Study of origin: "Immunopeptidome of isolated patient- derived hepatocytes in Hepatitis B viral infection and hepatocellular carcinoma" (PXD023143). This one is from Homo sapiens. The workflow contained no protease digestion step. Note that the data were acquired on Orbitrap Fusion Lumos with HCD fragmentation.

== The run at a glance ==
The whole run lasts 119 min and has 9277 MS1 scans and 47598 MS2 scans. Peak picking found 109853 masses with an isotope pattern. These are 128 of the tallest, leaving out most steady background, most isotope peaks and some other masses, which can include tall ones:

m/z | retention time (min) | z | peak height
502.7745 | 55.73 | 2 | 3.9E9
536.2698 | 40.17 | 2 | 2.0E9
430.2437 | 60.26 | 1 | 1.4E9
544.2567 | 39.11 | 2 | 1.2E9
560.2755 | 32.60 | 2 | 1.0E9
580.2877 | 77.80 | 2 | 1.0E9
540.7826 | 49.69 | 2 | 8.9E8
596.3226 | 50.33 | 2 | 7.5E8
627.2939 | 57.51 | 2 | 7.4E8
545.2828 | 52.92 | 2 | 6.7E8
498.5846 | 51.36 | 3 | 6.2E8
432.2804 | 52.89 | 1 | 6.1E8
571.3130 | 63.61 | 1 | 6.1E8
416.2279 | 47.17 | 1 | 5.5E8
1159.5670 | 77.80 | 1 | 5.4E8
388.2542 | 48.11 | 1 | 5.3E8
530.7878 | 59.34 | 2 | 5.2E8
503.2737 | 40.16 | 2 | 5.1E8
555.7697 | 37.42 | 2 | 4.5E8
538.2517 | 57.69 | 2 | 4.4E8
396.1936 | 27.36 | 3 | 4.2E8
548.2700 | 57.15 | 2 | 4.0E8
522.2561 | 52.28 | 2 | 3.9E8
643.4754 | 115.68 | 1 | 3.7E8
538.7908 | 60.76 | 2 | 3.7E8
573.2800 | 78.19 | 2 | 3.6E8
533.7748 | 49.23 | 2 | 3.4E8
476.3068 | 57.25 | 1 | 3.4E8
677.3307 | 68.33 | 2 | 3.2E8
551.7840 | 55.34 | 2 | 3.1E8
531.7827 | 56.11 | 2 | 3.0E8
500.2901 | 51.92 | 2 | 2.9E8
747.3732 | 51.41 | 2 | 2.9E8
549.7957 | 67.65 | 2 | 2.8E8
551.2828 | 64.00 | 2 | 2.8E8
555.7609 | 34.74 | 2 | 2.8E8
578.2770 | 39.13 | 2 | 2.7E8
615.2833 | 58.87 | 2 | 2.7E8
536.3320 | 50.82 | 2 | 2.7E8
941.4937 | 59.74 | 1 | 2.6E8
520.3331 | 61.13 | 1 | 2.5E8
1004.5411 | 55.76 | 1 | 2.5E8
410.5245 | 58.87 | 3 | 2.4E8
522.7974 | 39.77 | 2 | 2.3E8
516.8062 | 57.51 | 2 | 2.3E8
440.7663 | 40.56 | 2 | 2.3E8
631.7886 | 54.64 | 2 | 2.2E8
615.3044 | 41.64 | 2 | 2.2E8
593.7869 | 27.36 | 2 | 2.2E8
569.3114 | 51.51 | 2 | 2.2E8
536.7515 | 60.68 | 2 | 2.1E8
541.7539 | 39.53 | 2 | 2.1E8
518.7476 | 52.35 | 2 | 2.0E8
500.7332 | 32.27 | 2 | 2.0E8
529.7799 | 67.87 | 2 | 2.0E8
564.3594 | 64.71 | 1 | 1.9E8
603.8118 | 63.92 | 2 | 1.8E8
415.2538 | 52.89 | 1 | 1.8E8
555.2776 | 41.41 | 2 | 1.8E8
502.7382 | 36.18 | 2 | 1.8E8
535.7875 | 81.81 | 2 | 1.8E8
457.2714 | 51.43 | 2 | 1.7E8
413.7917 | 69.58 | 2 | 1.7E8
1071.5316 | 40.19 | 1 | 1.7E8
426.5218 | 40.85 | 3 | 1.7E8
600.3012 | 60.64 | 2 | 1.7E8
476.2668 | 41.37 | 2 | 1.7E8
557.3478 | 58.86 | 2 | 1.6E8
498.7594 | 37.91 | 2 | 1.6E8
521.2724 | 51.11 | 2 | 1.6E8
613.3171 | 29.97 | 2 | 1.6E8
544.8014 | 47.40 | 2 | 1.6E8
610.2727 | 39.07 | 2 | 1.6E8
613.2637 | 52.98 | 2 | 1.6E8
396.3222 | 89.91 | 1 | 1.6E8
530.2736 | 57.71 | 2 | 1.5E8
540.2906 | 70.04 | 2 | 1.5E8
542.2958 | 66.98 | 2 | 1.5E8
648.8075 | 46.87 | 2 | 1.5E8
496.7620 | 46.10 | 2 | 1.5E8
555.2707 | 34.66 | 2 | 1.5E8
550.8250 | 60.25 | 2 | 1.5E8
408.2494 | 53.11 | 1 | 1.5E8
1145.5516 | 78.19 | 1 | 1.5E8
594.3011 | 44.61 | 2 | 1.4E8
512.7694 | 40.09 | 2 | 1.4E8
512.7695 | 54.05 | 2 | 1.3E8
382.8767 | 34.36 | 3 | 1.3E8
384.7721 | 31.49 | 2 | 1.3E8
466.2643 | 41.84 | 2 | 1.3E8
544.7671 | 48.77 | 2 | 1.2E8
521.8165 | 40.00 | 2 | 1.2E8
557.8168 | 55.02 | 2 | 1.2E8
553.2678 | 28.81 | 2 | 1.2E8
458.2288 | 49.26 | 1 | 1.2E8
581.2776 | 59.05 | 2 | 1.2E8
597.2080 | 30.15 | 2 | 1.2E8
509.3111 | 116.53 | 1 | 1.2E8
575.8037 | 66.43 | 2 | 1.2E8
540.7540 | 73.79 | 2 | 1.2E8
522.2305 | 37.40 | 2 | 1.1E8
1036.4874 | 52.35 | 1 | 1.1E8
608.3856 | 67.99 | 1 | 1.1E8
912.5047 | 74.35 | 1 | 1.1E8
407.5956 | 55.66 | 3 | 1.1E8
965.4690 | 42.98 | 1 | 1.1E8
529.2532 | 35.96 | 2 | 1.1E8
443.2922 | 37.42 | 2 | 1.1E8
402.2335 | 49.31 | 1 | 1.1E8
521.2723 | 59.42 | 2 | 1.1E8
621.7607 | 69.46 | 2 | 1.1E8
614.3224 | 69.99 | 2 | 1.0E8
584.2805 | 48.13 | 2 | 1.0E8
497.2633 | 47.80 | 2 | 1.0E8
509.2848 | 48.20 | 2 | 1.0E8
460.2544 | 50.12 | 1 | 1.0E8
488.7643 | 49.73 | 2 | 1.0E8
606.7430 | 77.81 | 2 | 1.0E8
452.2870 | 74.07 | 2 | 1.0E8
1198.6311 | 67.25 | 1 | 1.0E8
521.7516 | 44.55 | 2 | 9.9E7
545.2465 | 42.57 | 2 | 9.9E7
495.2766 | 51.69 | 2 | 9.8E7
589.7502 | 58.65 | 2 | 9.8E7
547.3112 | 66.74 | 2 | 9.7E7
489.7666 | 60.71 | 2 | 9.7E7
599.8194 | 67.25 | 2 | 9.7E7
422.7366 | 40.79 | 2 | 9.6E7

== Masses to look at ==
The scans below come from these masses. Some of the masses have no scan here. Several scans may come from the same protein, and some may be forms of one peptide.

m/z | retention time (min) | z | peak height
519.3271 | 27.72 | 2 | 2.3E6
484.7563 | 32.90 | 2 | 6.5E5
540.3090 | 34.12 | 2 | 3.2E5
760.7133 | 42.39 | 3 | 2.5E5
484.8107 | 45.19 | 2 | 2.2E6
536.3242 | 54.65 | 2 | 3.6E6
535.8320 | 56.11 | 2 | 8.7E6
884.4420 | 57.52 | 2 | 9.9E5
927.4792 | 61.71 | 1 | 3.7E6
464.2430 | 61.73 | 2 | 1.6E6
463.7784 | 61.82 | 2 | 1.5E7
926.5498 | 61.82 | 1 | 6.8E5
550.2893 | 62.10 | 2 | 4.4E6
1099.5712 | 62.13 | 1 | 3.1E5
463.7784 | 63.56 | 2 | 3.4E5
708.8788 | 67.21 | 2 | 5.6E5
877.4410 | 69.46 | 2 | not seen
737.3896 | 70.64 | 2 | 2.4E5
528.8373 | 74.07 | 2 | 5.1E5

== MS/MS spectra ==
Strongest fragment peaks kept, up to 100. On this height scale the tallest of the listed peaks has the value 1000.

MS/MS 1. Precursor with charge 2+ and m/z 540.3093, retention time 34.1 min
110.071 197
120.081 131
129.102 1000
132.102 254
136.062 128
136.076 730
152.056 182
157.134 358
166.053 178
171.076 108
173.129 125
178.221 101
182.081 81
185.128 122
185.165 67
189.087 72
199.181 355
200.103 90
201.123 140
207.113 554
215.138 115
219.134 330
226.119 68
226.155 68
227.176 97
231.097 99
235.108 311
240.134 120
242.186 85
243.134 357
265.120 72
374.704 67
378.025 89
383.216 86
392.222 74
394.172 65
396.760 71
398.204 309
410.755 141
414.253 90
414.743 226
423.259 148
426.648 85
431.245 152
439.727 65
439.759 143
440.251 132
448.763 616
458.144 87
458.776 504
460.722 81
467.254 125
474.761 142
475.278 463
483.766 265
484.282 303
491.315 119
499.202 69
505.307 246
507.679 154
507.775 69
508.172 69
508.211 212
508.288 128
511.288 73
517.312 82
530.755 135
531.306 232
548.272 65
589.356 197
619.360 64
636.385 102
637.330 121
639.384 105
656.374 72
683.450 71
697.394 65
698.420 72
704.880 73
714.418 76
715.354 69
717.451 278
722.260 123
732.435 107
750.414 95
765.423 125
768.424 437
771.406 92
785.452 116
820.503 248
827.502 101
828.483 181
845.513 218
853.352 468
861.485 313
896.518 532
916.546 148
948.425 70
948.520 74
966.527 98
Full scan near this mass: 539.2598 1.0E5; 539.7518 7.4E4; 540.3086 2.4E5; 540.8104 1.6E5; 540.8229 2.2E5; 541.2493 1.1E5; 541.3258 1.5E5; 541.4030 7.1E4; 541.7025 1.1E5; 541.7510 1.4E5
Peptide call: YAQKKIESL [0.99]
Annotation: imm Y at 136.076, a2 at 207.113, y8^2+ at 458.776, y2 at 219.134, b7 at 861.485, b2 at 235.108, y6 at 717.451, y1 at 132.102, prec-H2O^2+ at 531.306, y7-NH3^2+ at 414.743, y7 at 845.513, y5 at 589.356, y7-NH3 at 828.483, b7^2+ at 431.245, y8 at 916.546, y7^2+ at 423.259, b8^2+ at 474.761, y2-H2O at 201.123, b6 at 732.435, y7-H2O at 827.502, y7-H2O^2+ at 414.253, b8 at 948.520, b5 at 619.360
Probable second peptide in the scan: ALKEKIHEL, charge 2, m/z 540.82; its peaks: b2 at 185.128, y3 at 398.204, y4 at 511.288, y5 at 639.384, b6 at 683.450, y6 at 768.424, b7 at 820.503, y7 at 896.518

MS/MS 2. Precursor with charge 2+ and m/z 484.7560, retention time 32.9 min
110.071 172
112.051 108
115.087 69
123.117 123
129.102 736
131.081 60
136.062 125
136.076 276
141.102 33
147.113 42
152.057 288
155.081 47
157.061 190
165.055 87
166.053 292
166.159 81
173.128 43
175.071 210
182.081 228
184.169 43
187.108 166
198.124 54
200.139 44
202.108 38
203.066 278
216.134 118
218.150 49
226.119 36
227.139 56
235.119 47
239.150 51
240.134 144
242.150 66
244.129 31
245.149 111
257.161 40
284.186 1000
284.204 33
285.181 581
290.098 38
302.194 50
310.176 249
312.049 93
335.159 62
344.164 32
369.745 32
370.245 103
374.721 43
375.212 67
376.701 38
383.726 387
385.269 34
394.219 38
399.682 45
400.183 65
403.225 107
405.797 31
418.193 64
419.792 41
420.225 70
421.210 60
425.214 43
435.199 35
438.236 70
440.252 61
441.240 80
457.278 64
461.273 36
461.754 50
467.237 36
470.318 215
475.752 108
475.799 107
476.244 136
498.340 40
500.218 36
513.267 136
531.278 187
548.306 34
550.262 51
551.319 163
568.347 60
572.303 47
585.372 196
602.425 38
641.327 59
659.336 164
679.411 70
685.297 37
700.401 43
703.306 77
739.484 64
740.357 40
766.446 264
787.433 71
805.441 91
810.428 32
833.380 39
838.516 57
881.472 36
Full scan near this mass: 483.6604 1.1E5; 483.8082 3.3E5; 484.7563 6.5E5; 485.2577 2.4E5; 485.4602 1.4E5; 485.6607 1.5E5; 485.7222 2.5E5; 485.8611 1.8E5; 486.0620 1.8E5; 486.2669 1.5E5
Peptide call: SDSKIQKY [0.99]
Annotation: y6^2+ at 383.726, b2 at 203.066, imm Y at 136.076, y6 at 766.446, y2 at 310.176, y1 at 182.081, a2 at 175.071, b5 at 531.278, b6 at 659.336, y4 at 551.319, prec-NH3^2+ at 476.244, b5-H2O at 513.267, prec-H2O^2+ at 475.752, int KIQ at 370.245, y7^2+ at 441.240, b7 at 787.433, y3-H2O at 420.225, y3 at 438.236, y5 at 679.411, y6-NH3^2+ at 375.212, b4-H2O at 400.183, b4 at 418.193, int SKIQ at 457.278, y3-NH3 at 421.210, b6-H2O at 641.327, y6-H2O^2+ at 374.721, int KIQK at 498.340, b7^2+ at 394.219, b3 at 290.098, y7 at 881.472

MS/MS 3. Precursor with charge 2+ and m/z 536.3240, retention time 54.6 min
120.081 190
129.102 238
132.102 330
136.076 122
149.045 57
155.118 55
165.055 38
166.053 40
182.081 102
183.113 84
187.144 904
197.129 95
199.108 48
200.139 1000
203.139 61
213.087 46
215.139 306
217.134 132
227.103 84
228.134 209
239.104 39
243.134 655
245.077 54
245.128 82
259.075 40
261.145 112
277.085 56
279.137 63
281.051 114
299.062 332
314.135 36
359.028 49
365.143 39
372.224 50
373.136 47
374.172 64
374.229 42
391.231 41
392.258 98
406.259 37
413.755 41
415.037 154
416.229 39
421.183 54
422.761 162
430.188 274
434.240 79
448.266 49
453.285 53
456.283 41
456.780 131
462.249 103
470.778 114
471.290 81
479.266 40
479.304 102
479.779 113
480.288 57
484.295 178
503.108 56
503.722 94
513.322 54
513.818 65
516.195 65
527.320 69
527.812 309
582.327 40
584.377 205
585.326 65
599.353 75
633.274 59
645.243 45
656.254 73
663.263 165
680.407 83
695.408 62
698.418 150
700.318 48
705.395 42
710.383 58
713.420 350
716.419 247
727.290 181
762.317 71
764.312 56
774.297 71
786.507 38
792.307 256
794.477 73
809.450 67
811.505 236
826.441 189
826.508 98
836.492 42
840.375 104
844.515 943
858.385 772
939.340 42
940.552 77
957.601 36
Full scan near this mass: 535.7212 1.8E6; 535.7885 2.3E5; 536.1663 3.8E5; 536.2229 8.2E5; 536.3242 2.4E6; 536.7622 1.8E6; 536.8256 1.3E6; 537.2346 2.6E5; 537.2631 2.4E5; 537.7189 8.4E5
Peptide call: NIKDKVLEL [0.99]
Annotation: a2 at 200.139, y7 at 844.515, y2-H2O at 243.134, y1 at 132.102, prec-NH3^2+ at 527.812, y6 at 716.419, b7 at 811.505, b2 at 228.134, y7^2+ at 422.761, b6 at 698.418, b8^2+ at 470.778, y2 at 261.145, y8^2+ at 479.304, y7-H2O at 826.508, b6-H2O at 680.407, int KDKV at 471.290, b8 at 940.552, b5 at 599.353, b7-NH3 at 794.477, prec-H2O^2+ at 527.320, int KDK at 372.224, y3 at 374.229, int DKVL at 456.283, y7-H2O^2+ at 413.755, b5-NH3 at 582.327, b7^2+ at 406.259, y8 at 957.601
Probable second peptide in the scan: FPESSDEM[+15.9949]L, charge 2, m/z 535.72; its peaks: b2 at 245.128, y2 at 279.137, b3 at 374.172, b6 at 663.263, b7 at 792.307, b8 at 939.340

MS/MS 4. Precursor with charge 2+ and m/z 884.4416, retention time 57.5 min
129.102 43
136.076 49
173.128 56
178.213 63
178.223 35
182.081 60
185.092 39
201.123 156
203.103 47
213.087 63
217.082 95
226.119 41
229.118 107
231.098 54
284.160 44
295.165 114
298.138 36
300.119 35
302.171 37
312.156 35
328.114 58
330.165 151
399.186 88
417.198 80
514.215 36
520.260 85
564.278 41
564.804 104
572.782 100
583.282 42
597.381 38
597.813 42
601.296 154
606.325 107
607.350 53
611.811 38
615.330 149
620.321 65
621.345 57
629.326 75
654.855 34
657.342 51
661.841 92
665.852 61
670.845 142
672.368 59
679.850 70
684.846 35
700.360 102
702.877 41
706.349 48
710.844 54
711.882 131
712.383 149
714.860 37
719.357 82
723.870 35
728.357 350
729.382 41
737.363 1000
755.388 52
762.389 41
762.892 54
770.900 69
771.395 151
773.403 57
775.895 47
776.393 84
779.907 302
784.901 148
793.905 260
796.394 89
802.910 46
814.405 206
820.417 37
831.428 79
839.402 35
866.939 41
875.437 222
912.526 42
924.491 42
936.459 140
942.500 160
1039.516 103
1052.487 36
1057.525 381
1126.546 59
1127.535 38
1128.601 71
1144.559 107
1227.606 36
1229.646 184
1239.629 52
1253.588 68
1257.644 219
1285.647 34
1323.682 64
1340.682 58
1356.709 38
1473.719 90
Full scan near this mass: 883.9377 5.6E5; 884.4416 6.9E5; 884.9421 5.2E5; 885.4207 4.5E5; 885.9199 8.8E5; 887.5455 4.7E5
Peptide call: ETDVRVNKDSLTDLY [0.99]
Annotation: b13^2+ at 737.363, b9 at 1057.525, b13-H2O^2+ at 728.357, b14^2+ at 793.905, prec-H2O^2+ at 875.437, b11 at 1257.644, b7 at 814.405, a11 at 1229.646, b8 at 942.500, int SL at 201.123, b5 at 601.296, int LTD at 330.165, y12^2+ isotope at 712.383, b14-H2O^2+ at 784.901, b12-H2O^2+ at 670.845, y8-H2O at 936.459, y12^2+ at 711.882, y2 at 295.165, b10 at 1144.559, int DL at 229.118, b9-H2O at 1039.516, b6 at 700.360, b10^2+ at 572.782, int TD at 217.082, b13 at 1473.719, b7-H2O at 796.394, b9-H2O^2+ at 520.260, int DSLT at 417.198, b11^2+ at 629.326, b12^2+ at 679.850, b11-H2O^2+ at 620.321, y11 at 1323.682, b2-H2O at 213.087, y1 at 182.081, b10-H2O at 1126.546, a6 at 672.368, b3-H2O at 328.114, b12-H2O at 1340.682, int SL-CO at 173.128, b2 at 231.098, b11-H2O at 1239.629, imm Y at 136.076, a2 at 203.103, int SLT-H2O at 284.160, b5-H2O at 583.282, b8-H2O at 924.491, y12-H2O^2+ at 702.877, b10-NH3 at 1127.535, int SLT at 302.171, int LTD-H2O at 312.156

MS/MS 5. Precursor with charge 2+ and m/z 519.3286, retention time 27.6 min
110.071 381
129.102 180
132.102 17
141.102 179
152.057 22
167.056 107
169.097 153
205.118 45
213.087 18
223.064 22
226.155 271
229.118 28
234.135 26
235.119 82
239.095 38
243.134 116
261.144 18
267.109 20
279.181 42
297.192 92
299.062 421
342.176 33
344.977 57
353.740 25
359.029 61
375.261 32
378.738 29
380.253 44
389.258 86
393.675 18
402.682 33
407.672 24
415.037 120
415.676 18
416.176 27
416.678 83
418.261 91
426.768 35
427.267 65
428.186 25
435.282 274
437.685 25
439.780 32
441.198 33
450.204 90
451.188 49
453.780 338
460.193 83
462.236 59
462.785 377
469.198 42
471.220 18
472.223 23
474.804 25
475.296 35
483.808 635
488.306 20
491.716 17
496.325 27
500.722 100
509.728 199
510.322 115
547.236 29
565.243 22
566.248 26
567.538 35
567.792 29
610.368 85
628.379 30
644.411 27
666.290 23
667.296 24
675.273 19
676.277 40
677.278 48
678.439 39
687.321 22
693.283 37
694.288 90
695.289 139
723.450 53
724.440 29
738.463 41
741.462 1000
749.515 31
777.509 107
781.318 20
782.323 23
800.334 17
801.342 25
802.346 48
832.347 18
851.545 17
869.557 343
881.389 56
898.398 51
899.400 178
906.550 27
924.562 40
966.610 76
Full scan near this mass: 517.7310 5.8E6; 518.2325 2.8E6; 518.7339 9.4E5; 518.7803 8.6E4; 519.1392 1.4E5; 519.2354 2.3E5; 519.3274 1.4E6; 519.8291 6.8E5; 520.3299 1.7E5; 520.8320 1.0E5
Peptide call: APKPRKVEL [0.99]
Annotation: y6 at 741.462, y8^2+ at 483.808, y7 at 869.557, b8^2+ at 453.780, y7^2+ at 435.282, int PK at 226.155, a2 at 141.102, b2 at 169.097, y2-H2O at 243.134, prec-H2O^2+ at 510.322, b7 at 777.509, b3 at 297.192, b7^2+ at 389.258, int PRKVE at 610.368, y8 at 966.610, y6-H2O at 723.450, b7-H2O^2+ at 380.253, b3-H2O at 279.181, b6 at 678.439, y8-NH3^2+ at 475.296, y7-NH3^2+ at 426.768, a7 at 749.515, y6-NH3 at 724.440, int VE at 229.118, b8 at 906.550, y5 at 644.411, y8-H2O^2+ at 474.804, y4 at 488.306, y2 at 261.144, y7-H2O at 851.545, y1 at 132.102

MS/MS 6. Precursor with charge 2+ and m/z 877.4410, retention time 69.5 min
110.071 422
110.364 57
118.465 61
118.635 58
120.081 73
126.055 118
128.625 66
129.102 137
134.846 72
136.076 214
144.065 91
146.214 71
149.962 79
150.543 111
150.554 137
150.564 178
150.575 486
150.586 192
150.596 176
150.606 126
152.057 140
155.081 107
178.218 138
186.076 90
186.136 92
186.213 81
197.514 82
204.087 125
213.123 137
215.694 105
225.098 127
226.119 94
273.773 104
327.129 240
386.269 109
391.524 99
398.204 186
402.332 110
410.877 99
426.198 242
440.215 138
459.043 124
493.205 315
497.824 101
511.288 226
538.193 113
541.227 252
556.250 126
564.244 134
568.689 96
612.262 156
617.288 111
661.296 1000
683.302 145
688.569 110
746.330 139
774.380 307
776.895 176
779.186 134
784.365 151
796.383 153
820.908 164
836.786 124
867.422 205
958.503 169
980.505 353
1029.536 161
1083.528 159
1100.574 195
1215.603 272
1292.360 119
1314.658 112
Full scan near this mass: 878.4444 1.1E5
Peptide call: IPDNVDAALALPAHSYS [0.99]
Annotation: y6 at 661.296, imm H at 110.071, b10 at 980.505, y4 at 493.205, y7 at 774.380, y12 at 1215.603, int PDNVD at 541.227, int PDNV at 426.198, int PDN at 327.129, imm Y at 136.076, y11 at 1100.574, y9 at 958.503, y16^2+ at 820.908, y10 at 1029.536, int PDNVDA at 612.262, b8 at 796.383, b4 at 440.215, y5 at 564.244, int PAHSY at 556.250, y13 at 1314.658

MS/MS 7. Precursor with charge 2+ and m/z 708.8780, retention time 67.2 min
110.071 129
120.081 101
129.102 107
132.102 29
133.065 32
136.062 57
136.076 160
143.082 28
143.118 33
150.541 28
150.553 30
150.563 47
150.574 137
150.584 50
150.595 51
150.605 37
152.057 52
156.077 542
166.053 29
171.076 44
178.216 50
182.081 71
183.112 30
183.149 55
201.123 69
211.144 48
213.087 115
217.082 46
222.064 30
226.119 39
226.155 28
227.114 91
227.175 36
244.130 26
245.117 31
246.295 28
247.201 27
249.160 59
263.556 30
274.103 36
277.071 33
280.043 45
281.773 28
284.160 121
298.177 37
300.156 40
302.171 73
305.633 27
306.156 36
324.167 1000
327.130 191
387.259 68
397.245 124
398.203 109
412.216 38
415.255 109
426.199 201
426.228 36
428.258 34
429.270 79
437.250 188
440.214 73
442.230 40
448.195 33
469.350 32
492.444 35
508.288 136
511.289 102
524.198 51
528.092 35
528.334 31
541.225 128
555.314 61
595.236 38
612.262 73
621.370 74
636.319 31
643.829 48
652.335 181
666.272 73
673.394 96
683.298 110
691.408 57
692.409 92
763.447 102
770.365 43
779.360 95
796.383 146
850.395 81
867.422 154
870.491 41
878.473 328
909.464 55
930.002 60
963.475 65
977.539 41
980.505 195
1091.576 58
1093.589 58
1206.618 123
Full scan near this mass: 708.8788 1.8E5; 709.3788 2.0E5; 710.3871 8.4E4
Against scan 6, this peptide measures about 337.13 Da lighter. Shared peaks include scan 6's b4, b8 and b10. Moved by the same mass: scan 6's y4 to 156.077 (y1 here), y5 to 227.114 (y2 here), y6 to 324.167 (y3 here), y7 to 437.250 (y4 here), y9 to 621.370 (y6 here).
Peptide call: IPDNVDAALALPAH [0.99]
Annotation: y3 at 324.167, y1 at 156.077, y9 at 878.473, int PDNV at 426.199, b10 at 980.505, int PDN at 327.130, y4 at 437.250, y13^2+ at 652.335, b8 at 796.383, y5 at 508.288, imm H at 110.071, int PDNVD at 541.225, y12 at 1206.618, int PD at 213.087, y8 at 763.447, b8-NH3 at 779.360, y7 at 692.409, y2 at 227.114, y6 at 621.370, int PDNVDA at 612.262, b4 at 440.214, b10-NH3 at 963.475, b11 at 1093.589, y11 at 1091.576, a2 at 183.149, b9 at 909.464, b2 at 211.144, y10 at 977.539, a4 at 412.216, a3 at 298.177, y3-H2O at 306.156, int AA at 143.082

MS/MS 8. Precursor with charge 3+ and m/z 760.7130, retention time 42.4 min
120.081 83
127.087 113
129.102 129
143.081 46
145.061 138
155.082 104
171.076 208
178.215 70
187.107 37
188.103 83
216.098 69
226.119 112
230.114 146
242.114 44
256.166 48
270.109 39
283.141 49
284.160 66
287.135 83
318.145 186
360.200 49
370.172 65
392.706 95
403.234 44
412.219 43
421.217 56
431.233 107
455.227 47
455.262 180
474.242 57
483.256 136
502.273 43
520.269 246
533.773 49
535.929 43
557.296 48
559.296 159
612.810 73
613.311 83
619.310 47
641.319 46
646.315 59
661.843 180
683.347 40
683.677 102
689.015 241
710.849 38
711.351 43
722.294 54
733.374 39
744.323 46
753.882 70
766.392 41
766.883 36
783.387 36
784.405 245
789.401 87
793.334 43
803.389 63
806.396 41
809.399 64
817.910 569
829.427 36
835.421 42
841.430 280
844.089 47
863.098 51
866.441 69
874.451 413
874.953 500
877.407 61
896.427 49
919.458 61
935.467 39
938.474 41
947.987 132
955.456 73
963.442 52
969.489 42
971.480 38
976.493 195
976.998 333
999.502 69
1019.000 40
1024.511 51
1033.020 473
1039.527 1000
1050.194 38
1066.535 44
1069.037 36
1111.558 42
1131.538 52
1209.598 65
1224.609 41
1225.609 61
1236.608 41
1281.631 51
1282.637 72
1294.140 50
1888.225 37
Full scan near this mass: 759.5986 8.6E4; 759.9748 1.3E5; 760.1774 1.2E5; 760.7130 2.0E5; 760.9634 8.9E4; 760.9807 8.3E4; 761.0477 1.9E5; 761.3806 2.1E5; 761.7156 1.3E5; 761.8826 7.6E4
Peptide call: none found

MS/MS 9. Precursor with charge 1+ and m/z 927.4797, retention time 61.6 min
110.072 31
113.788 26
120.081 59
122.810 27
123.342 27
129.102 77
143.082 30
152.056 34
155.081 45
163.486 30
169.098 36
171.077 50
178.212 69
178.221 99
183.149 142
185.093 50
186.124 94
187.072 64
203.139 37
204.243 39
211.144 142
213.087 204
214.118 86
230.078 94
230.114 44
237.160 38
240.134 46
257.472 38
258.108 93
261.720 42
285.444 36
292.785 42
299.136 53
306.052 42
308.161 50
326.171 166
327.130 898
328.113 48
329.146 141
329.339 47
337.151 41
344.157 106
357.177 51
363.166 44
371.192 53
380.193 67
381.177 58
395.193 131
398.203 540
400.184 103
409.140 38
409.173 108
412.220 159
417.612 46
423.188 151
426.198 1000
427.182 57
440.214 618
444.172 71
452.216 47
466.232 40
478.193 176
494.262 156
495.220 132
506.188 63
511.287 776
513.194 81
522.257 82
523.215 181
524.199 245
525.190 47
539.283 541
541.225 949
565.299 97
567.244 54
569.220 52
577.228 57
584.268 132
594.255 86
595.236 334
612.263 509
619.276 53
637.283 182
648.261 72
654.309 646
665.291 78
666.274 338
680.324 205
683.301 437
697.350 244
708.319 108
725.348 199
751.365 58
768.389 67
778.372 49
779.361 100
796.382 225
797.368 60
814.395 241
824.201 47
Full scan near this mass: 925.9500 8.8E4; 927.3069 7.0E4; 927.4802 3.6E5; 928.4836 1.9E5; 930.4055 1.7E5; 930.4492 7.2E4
Against scan 7, this peptide measures about 489.27 Da lighter. Shared peaks include that scan's b2, b4 and b8. Moved by the same mass: scan 7's y7 to 203.139 (y2 here).
Peptide call: IPDNVDAAL [0.99]
Annotation: int PDNV at 426.198, int PDNVD at 541.225, int PDN at 327.130, a5 at 511.287, b6 at 654.309, b4 at 440.214, b5 at 539.283, int PDNVDA at 612.263, a7 at 697.350, y8 at 814.395, b8 at 796.382, b7 at 725.348, b6-NH3 at 637.283, b3 at 326.171, a4 at 412.220, b4-NH3 at 423.188, a2 at 183.149, b2 at 211.144, int DNV at 329.146, b7-NH3 at 708.319, int NVDA at 400.184, b8-NH3 at 779.361, int DAA at 258.108, b5-NH3 at 522.257, int DNVD at 444.172, a8 at 768.389, y8-NH3 at 797.368, y4-H2O at 371.192, int VDAA at 357.177, b8-H2O at 778.372, y2 at 203.139

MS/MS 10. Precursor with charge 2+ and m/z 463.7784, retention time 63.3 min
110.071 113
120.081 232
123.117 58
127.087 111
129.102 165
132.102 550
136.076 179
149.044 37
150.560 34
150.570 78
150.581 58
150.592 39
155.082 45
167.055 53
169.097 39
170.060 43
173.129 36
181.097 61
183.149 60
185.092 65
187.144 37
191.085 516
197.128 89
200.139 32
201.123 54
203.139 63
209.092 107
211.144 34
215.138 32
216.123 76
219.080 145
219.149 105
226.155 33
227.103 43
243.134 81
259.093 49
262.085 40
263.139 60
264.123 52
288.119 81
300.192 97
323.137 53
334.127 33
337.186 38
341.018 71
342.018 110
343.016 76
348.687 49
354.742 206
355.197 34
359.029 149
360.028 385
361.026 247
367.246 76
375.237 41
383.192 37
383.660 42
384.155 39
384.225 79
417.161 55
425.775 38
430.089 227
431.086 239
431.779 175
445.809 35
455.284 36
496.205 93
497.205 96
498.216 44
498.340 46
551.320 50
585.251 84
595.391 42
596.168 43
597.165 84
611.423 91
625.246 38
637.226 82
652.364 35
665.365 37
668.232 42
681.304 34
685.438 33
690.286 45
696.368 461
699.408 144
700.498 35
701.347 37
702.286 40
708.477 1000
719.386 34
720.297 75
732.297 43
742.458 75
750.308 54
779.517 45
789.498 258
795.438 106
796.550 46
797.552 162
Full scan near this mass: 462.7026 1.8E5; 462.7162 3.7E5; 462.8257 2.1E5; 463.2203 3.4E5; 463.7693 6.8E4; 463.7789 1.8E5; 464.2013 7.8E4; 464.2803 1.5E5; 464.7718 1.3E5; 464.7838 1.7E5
Peptide call: M[+15.9949]APLRPLL [0.98]
Annotation: y6 at 708.477, y1 at 132.102, a2 at 191.085, y6^2+ at 354.742, prec-CH4SO^2+ at 431.779, b2 at 219.080, y5 at 611.423, int PLR at 367.246, y4 at 498.340, b2-CH4SO at 155.082, y7 at 779.517

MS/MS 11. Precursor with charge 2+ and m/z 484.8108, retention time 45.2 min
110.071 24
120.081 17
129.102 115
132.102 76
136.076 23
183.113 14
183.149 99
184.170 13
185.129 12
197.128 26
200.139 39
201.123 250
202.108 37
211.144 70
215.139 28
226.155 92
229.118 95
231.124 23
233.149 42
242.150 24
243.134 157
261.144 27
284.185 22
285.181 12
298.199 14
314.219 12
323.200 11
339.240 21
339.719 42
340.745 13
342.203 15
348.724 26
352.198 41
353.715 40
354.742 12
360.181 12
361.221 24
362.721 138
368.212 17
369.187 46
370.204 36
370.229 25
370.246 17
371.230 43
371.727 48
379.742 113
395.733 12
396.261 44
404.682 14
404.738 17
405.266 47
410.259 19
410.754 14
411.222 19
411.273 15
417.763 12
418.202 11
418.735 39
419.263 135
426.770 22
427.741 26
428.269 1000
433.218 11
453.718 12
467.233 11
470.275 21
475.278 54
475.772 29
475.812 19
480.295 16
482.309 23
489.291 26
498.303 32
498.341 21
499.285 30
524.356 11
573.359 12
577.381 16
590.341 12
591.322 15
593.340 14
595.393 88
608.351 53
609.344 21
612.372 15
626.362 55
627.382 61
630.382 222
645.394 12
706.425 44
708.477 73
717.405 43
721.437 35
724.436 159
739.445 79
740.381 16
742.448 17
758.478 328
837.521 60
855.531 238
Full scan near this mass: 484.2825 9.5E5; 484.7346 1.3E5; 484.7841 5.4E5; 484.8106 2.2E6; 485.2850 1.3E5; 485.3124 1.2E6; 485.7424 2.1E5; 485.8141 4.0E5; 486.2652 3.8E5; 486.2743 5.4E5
Peptide call: LPKGKALEL [0.99]
Annotation: y8^2+ at 428.269, y7 at 758.478, y8 at 855.531, y6 at 630.382, y2-H2O at 243.134, b8^2+ at 419.263, y7^2+ at 379.742, a2 at 183.149, int PK at 226.155, b6 at 595.393, y1 at 132.102, b7 at 708.477, b2 at 211.144, b8 at 837.521, b4 at 396.261, y7-NH3^2+ at 371.230, int KA at 200.139, y2 at 261.144, int PKGKA at 482.309, b3 at 339.240, b8-H2O^2+ at 410.259, int GKAL at 370.246, b6-H2O at 577.381, y6-H2O at 612.372, int PKGK at 411.273, b8-NH3^2+ at 410.754, b6^2+ at 298.199, int AL at 185.129, y5 at 573.359, b7^2+ at 354.742, int KGK at 314.219, b5 at 524.356
Probable second peptide in the scan: DLLQKHTL, charge 2, m/z 484.28; its peaks: b2 at 229.118, y2 at 233.149, b3 at 342.203, y4 at 498.303, y5 at 626.362, y6 at 739.445

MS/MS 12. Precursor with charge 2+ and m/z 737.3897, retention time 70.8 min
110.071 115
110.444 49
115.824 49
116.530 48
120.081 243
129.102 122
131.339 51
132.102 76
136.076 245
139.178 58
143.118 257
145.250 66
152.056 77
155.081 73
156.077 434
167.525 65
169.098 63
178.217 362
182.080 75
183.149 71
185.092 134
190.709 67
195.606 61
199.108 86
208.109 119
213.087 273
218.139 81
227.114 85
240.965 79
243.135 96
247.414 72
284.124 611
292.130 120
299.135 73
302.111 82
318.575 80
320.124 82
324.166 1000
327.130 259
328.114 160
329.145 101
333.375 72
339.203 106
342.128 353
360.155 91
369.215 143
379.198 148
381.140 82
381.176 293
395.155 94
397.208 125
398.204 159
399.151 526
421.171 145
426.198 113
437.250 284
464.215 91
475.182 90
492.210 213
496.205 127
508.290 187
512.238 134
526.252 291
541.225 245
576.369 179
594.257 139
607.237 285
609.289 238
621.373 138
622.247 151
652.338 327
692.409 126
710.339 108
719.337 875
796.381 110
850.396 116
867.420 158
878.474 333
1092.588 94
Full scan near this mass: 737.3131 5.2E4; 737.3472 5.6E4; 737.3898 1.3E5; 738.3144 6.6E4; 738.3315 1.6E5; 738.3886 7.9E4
Relative to scan 7, this peptide measures about 57.02 Da heavier. Recurring here: that scan's y2, y3, y4, y5, y6, y7, y9 and y13^2+.
Peptide call: GIPDNVDAALALPAH [0.99]
Annotation: y3 at 324.166, y1 at 156.077, y9 at 878.474, y13^2+ at 652.338, y4 at 437.250, int PDN at 327.130, a2 at 143.118, int PDNVD at 541.225, y5 at 508.290, y6 at 621.373, y7 at 692.409, imm H at 110.071, int PDNV at 426.198, int DNV at 329.145, y2 at 227.114

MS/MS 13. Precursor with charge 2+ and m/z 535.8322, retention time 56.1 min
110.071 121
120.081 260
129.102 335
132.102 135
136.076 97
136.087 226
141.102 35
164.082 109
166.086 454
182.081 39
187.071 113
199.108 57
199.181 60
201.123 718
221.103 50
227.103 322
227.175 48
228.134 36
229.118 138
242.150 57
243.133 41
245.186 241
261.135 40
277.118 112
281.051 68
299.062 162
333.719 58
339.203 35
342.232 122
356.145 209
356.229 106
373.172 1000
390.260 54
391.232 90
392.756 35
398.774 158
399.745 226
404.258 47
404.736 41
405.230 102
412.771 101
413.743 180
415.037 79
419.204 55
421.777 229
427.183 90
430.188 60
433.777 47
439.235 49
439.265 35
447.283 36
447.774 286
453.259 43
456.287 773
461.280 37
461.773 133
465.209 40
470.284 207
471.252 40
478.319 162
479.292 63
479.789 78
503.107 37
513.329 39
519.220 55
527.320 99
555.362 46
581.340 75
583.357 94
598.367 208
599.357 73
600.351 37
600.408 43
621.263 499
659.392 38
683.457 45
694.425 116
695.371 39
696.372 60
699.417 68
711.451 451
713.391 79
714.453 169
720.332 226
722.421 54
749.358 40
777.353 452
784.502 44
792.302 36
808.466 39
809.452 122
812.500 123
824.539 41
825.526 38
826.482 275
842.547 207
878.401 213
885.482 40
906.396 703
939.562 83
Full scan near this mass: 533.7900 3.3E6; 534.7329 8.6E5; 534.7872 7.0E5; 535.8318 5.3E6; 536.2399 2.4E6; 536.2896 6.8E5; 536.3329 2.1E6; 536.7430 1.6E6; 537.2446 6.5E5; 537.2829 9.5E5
Peptide call: DLKNKNLLL [0.99]
Annotation: a2 at 201.123, b7 at 826.482, y2 at 245.186, y7^2+ at 421.777, b8^2+ at 470.284, y7 at 842.547, b7^2+ at 413.743, y6 at 714.453, y8^2+ at 478.319, b2 at 229.118, y1 at 132.102, b8-NH3^2+ at 461.773, b7-NH3 at 809.452, int LKN at 356.229, b7-NH3^2+ at 405.230, prec-NH3^2+ at 527.320, b8 at 939.562, b6 at 713.391, b5-H2O at 581.340, b5 at 599.357, b6-NH3 at 696.372, y2-H2O at 227.175, y5 at 600.408, b7-H2O^2+ at 404.736, b4 at 471.252, b7-H2O at 808.466, y7-NH3 at 825.526, b8-H2O^2+ at 461.280, b3-H2O at 339.203

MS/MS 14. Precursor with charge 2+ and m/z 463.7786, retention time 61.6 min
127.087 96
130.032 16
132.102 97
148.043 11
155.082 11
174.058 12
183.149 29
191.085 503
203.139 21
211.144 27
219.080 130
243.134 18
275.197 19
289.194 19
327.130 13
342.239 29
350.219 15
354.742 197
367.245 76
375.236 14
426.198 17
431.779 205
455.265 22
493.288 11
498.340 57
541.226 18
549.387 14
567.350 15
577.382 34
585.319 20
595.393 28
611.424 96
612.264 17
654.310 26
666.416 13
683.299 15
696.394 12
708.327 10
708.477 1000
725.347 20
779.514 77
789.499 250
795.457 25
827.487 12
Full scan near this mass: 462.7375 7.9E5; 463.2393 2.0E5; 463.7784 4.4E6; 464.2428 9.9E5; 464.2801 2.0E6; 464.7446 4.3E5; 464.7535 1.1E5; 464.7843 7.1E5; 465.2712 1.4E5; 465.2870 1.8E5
The same precursor as scan 10, but 2 min earlier. Shared peaks include that scan's b2, y1, y4, y5, y6, y6^2+ and y7.
Peptide call: M[+15.9949]APLRPLL [0.99]
Annotation: y6 at 708.477, a2 at 191.085, prec-CH4SO^2+ at 431.779, y6^2+ at 354.742, b2 at 219.080, y1 at 132.102, y5 at 611.424, y7 at 779.514, int PLR at 367.245, y4 at 498.340, int PLRPL at 577.382, int PL-CO at 183.149, y3 at 342.239, int PL at 211.144, b7 at 795.457, prec-NH3^2+ at 455.265, b5 at 585.319, b2-CH4SO at 155.082

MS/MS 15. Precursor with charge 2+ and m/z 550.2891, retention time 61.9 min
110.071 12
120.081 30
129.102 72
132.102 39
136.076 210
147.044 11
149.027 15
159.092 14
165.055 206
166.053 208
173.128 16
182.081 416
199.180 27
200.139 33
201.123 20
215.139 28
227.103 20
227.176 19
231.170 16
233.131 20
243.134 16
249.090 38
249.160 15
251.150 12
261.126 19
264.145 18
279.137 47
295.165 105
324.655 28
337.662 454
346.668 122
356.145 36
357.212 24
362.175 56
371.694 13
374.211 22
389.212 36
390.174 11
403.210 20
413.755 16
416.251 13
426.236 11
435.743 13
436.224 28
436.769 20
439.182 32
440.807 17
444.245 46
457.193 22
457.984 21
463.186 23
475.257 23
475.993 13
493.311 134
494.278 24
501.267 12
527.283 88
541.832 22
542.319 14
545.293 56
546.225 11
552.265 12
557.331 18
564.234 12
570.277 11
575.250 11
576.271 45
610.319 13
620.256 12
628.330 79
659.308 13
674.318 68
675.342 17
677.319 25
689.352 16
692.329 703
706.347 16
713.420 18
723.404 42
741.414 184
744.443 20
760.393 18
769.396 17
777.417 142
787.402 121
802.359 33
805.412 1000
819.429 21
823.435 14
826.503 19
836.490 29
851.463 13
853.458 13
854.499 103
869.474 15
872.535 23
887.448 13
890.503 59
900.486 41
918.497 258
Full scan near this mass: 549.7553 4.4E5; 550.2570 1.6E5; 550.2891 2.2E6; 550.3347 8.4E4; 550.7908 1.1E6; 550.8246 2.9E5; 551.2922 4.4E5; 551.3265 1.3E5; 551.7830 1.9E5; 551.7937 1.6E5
Peptide call: KTDVTM[+15.9949]LLY [0.99]
Annotation: b7 at 805.412, b6 at 692.329, b6-H2O^2+ at 337.662, y1 at 182.081, b8 at 918.497, imm Y at 136.076, b7-CH4SO at 741.414, a7 at 777.417, b6^2+ at 346.668, b7-H2O at 787.402, y2 at 295.165, b8-CH4SO at 854.499, b5-H2O at 527.283, b6-CH4SO at 628.330, b6-H2O at 674.318, a8 at 890.503, b5 at 545.293, int TM[+15.9949]L at 362.175, b4 at 444.245, b8-H2O at 900.486, int TM[+15.9949] at 249.090, int LL-CO at 199.180, int DVTM[+15.9949] at 463.186, int TM[+15.9949]LL at 475.257, int M[+15.9949]LL at 374.211, int M[+15.9949]L-CO at 233.131, int VT at 201.123, b7^2+ at 403.210, int LL at 227.176, int M[+15.9949]L at 261.126, b5-H2O^2+ at 264.145, int VT-CO at 173.128, a4 at 416.251, b4-H2O at 426.236

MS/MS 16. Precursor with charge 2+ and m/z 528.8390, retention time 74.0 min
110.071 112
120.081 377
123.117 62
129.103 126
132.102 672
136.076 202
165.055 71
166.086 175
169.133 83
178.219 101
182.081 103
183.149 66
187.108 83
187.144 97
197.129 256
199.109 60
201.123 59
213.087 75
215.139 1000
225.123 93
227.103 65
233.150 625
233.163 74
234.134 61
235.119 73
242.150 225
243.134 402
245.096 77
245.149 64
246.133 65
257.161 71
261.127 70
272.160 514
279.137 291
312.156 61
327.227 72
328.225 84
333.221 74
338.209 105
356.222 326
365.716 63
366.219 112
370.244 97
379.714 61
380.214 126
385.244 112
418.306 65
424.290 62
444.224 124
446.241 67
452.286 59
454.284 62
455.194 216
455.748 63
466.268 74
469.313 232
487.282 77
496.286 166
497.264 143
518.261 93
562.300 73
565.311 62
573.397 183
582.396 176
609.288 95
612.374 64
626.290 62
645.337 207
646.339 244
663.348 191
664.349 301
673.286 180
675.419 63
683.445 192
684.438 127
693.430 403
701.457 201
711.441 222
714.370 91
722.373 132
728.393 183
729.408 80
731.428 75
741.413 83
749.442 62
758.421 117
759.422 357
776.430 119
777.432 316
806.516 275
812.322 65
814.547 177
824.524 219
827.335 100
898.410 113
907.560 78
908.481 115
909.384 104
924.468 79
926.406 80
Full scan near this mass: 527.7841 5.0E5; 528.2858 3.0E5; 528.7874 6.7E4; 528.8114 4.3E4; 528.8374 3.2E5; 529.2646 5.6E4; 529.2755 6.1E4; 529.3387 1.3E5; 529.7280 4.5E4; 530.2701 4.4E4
Peptide call: ELLQKVITL [0.99]
Annotation: a2 at 215.139, y1 at 132.102, y2 at 233.150, b6-H2O at 693.430, b2 at 243.134, b3 at 356.222, b7-H2O at 806.516, int LQKV at 469.313, b6 at 711.441, b7 at 824.524, y6 at 701.457, y6-H2O at 683.445, y5 at 573.397, y7 at 814.547, b3-H2O at 338.209, int LQK at 370.244, b2-H2O at 225.123, a3 at 328.225, b8-H2O at 907.560, b4-H2O at 466.268, b5 at 612.374, b8-H2O^2+ at 454.284

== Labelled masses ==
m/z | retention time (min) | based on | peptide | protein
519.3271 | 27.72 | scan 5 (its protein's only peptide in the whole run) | APKPRKVEL | SRRM1 (rests on one peptide)
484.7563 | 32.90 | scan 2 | SDSKIQKY | NIPBL
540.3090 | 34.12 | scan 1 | YAQKKIESL | RASGRP1
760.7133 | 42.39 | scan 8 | unknown | -
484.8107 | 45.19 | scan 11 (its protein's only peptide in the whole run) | LPKGKALEL | ZBTB21 (rests on one peptide)
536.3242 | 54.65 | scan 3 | NIKDKVLEL | NIPBL
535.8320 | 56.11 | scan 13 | DLKNKNLLL | USF1
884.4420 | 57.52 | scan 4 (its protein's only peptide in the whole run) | ETDVRVNKDSLTDLY | C2orf49 (rests on one peptide)
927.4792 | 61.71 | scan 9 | IPDNVDAAL | VTN
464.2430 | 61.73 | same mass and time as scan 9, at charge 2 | IPDNVDAAL | VTN
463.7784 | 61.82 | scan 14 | M[+15.9949]APLRPLL | VTN
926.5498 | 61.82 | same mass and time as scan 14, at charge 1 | M[+15.9949]APLRPLL | VTN
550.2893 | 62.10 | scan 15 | KTDVTM[+15.9949]LLY | NIPBL
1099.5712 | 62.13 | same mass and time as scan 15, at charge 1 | KTDVTM[+15.9949]LLY | NIPBL
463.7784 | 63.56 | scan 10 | M[+15.9949]APLRPLL | VTN
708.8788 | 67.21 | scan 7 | IPDNVDAALALPAH | VTN
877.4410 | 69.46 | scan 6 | IPDNVDAALALPAHSYS | VTN
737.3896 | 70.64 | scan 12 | GIPDNVDAALALPAH | VTN
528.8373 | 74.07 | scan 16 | ELLQKVITL | RASGRP1

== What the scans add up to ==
- Scans 1 and 16: 2 peptides of RAS guanyl-releasing protein 1 (RASGRP1, O95267). These scans cover residues 101-109 and 771-779 of its 797 residues.
- Scans 2, 3 and 15: 3 peptides of Nipped-B-like protein (NIPBL, Q6KC79). These scans cover residues 2168-2176, 2422-2430 and 2560-2567 of its 2804 residues.
- Scans 6, 7, 9, 10, 12 and 14: 5 peptides of Vitronectin (VTN, P04004). These scans cover residues 1-8 and 249-266 of its 478 residues.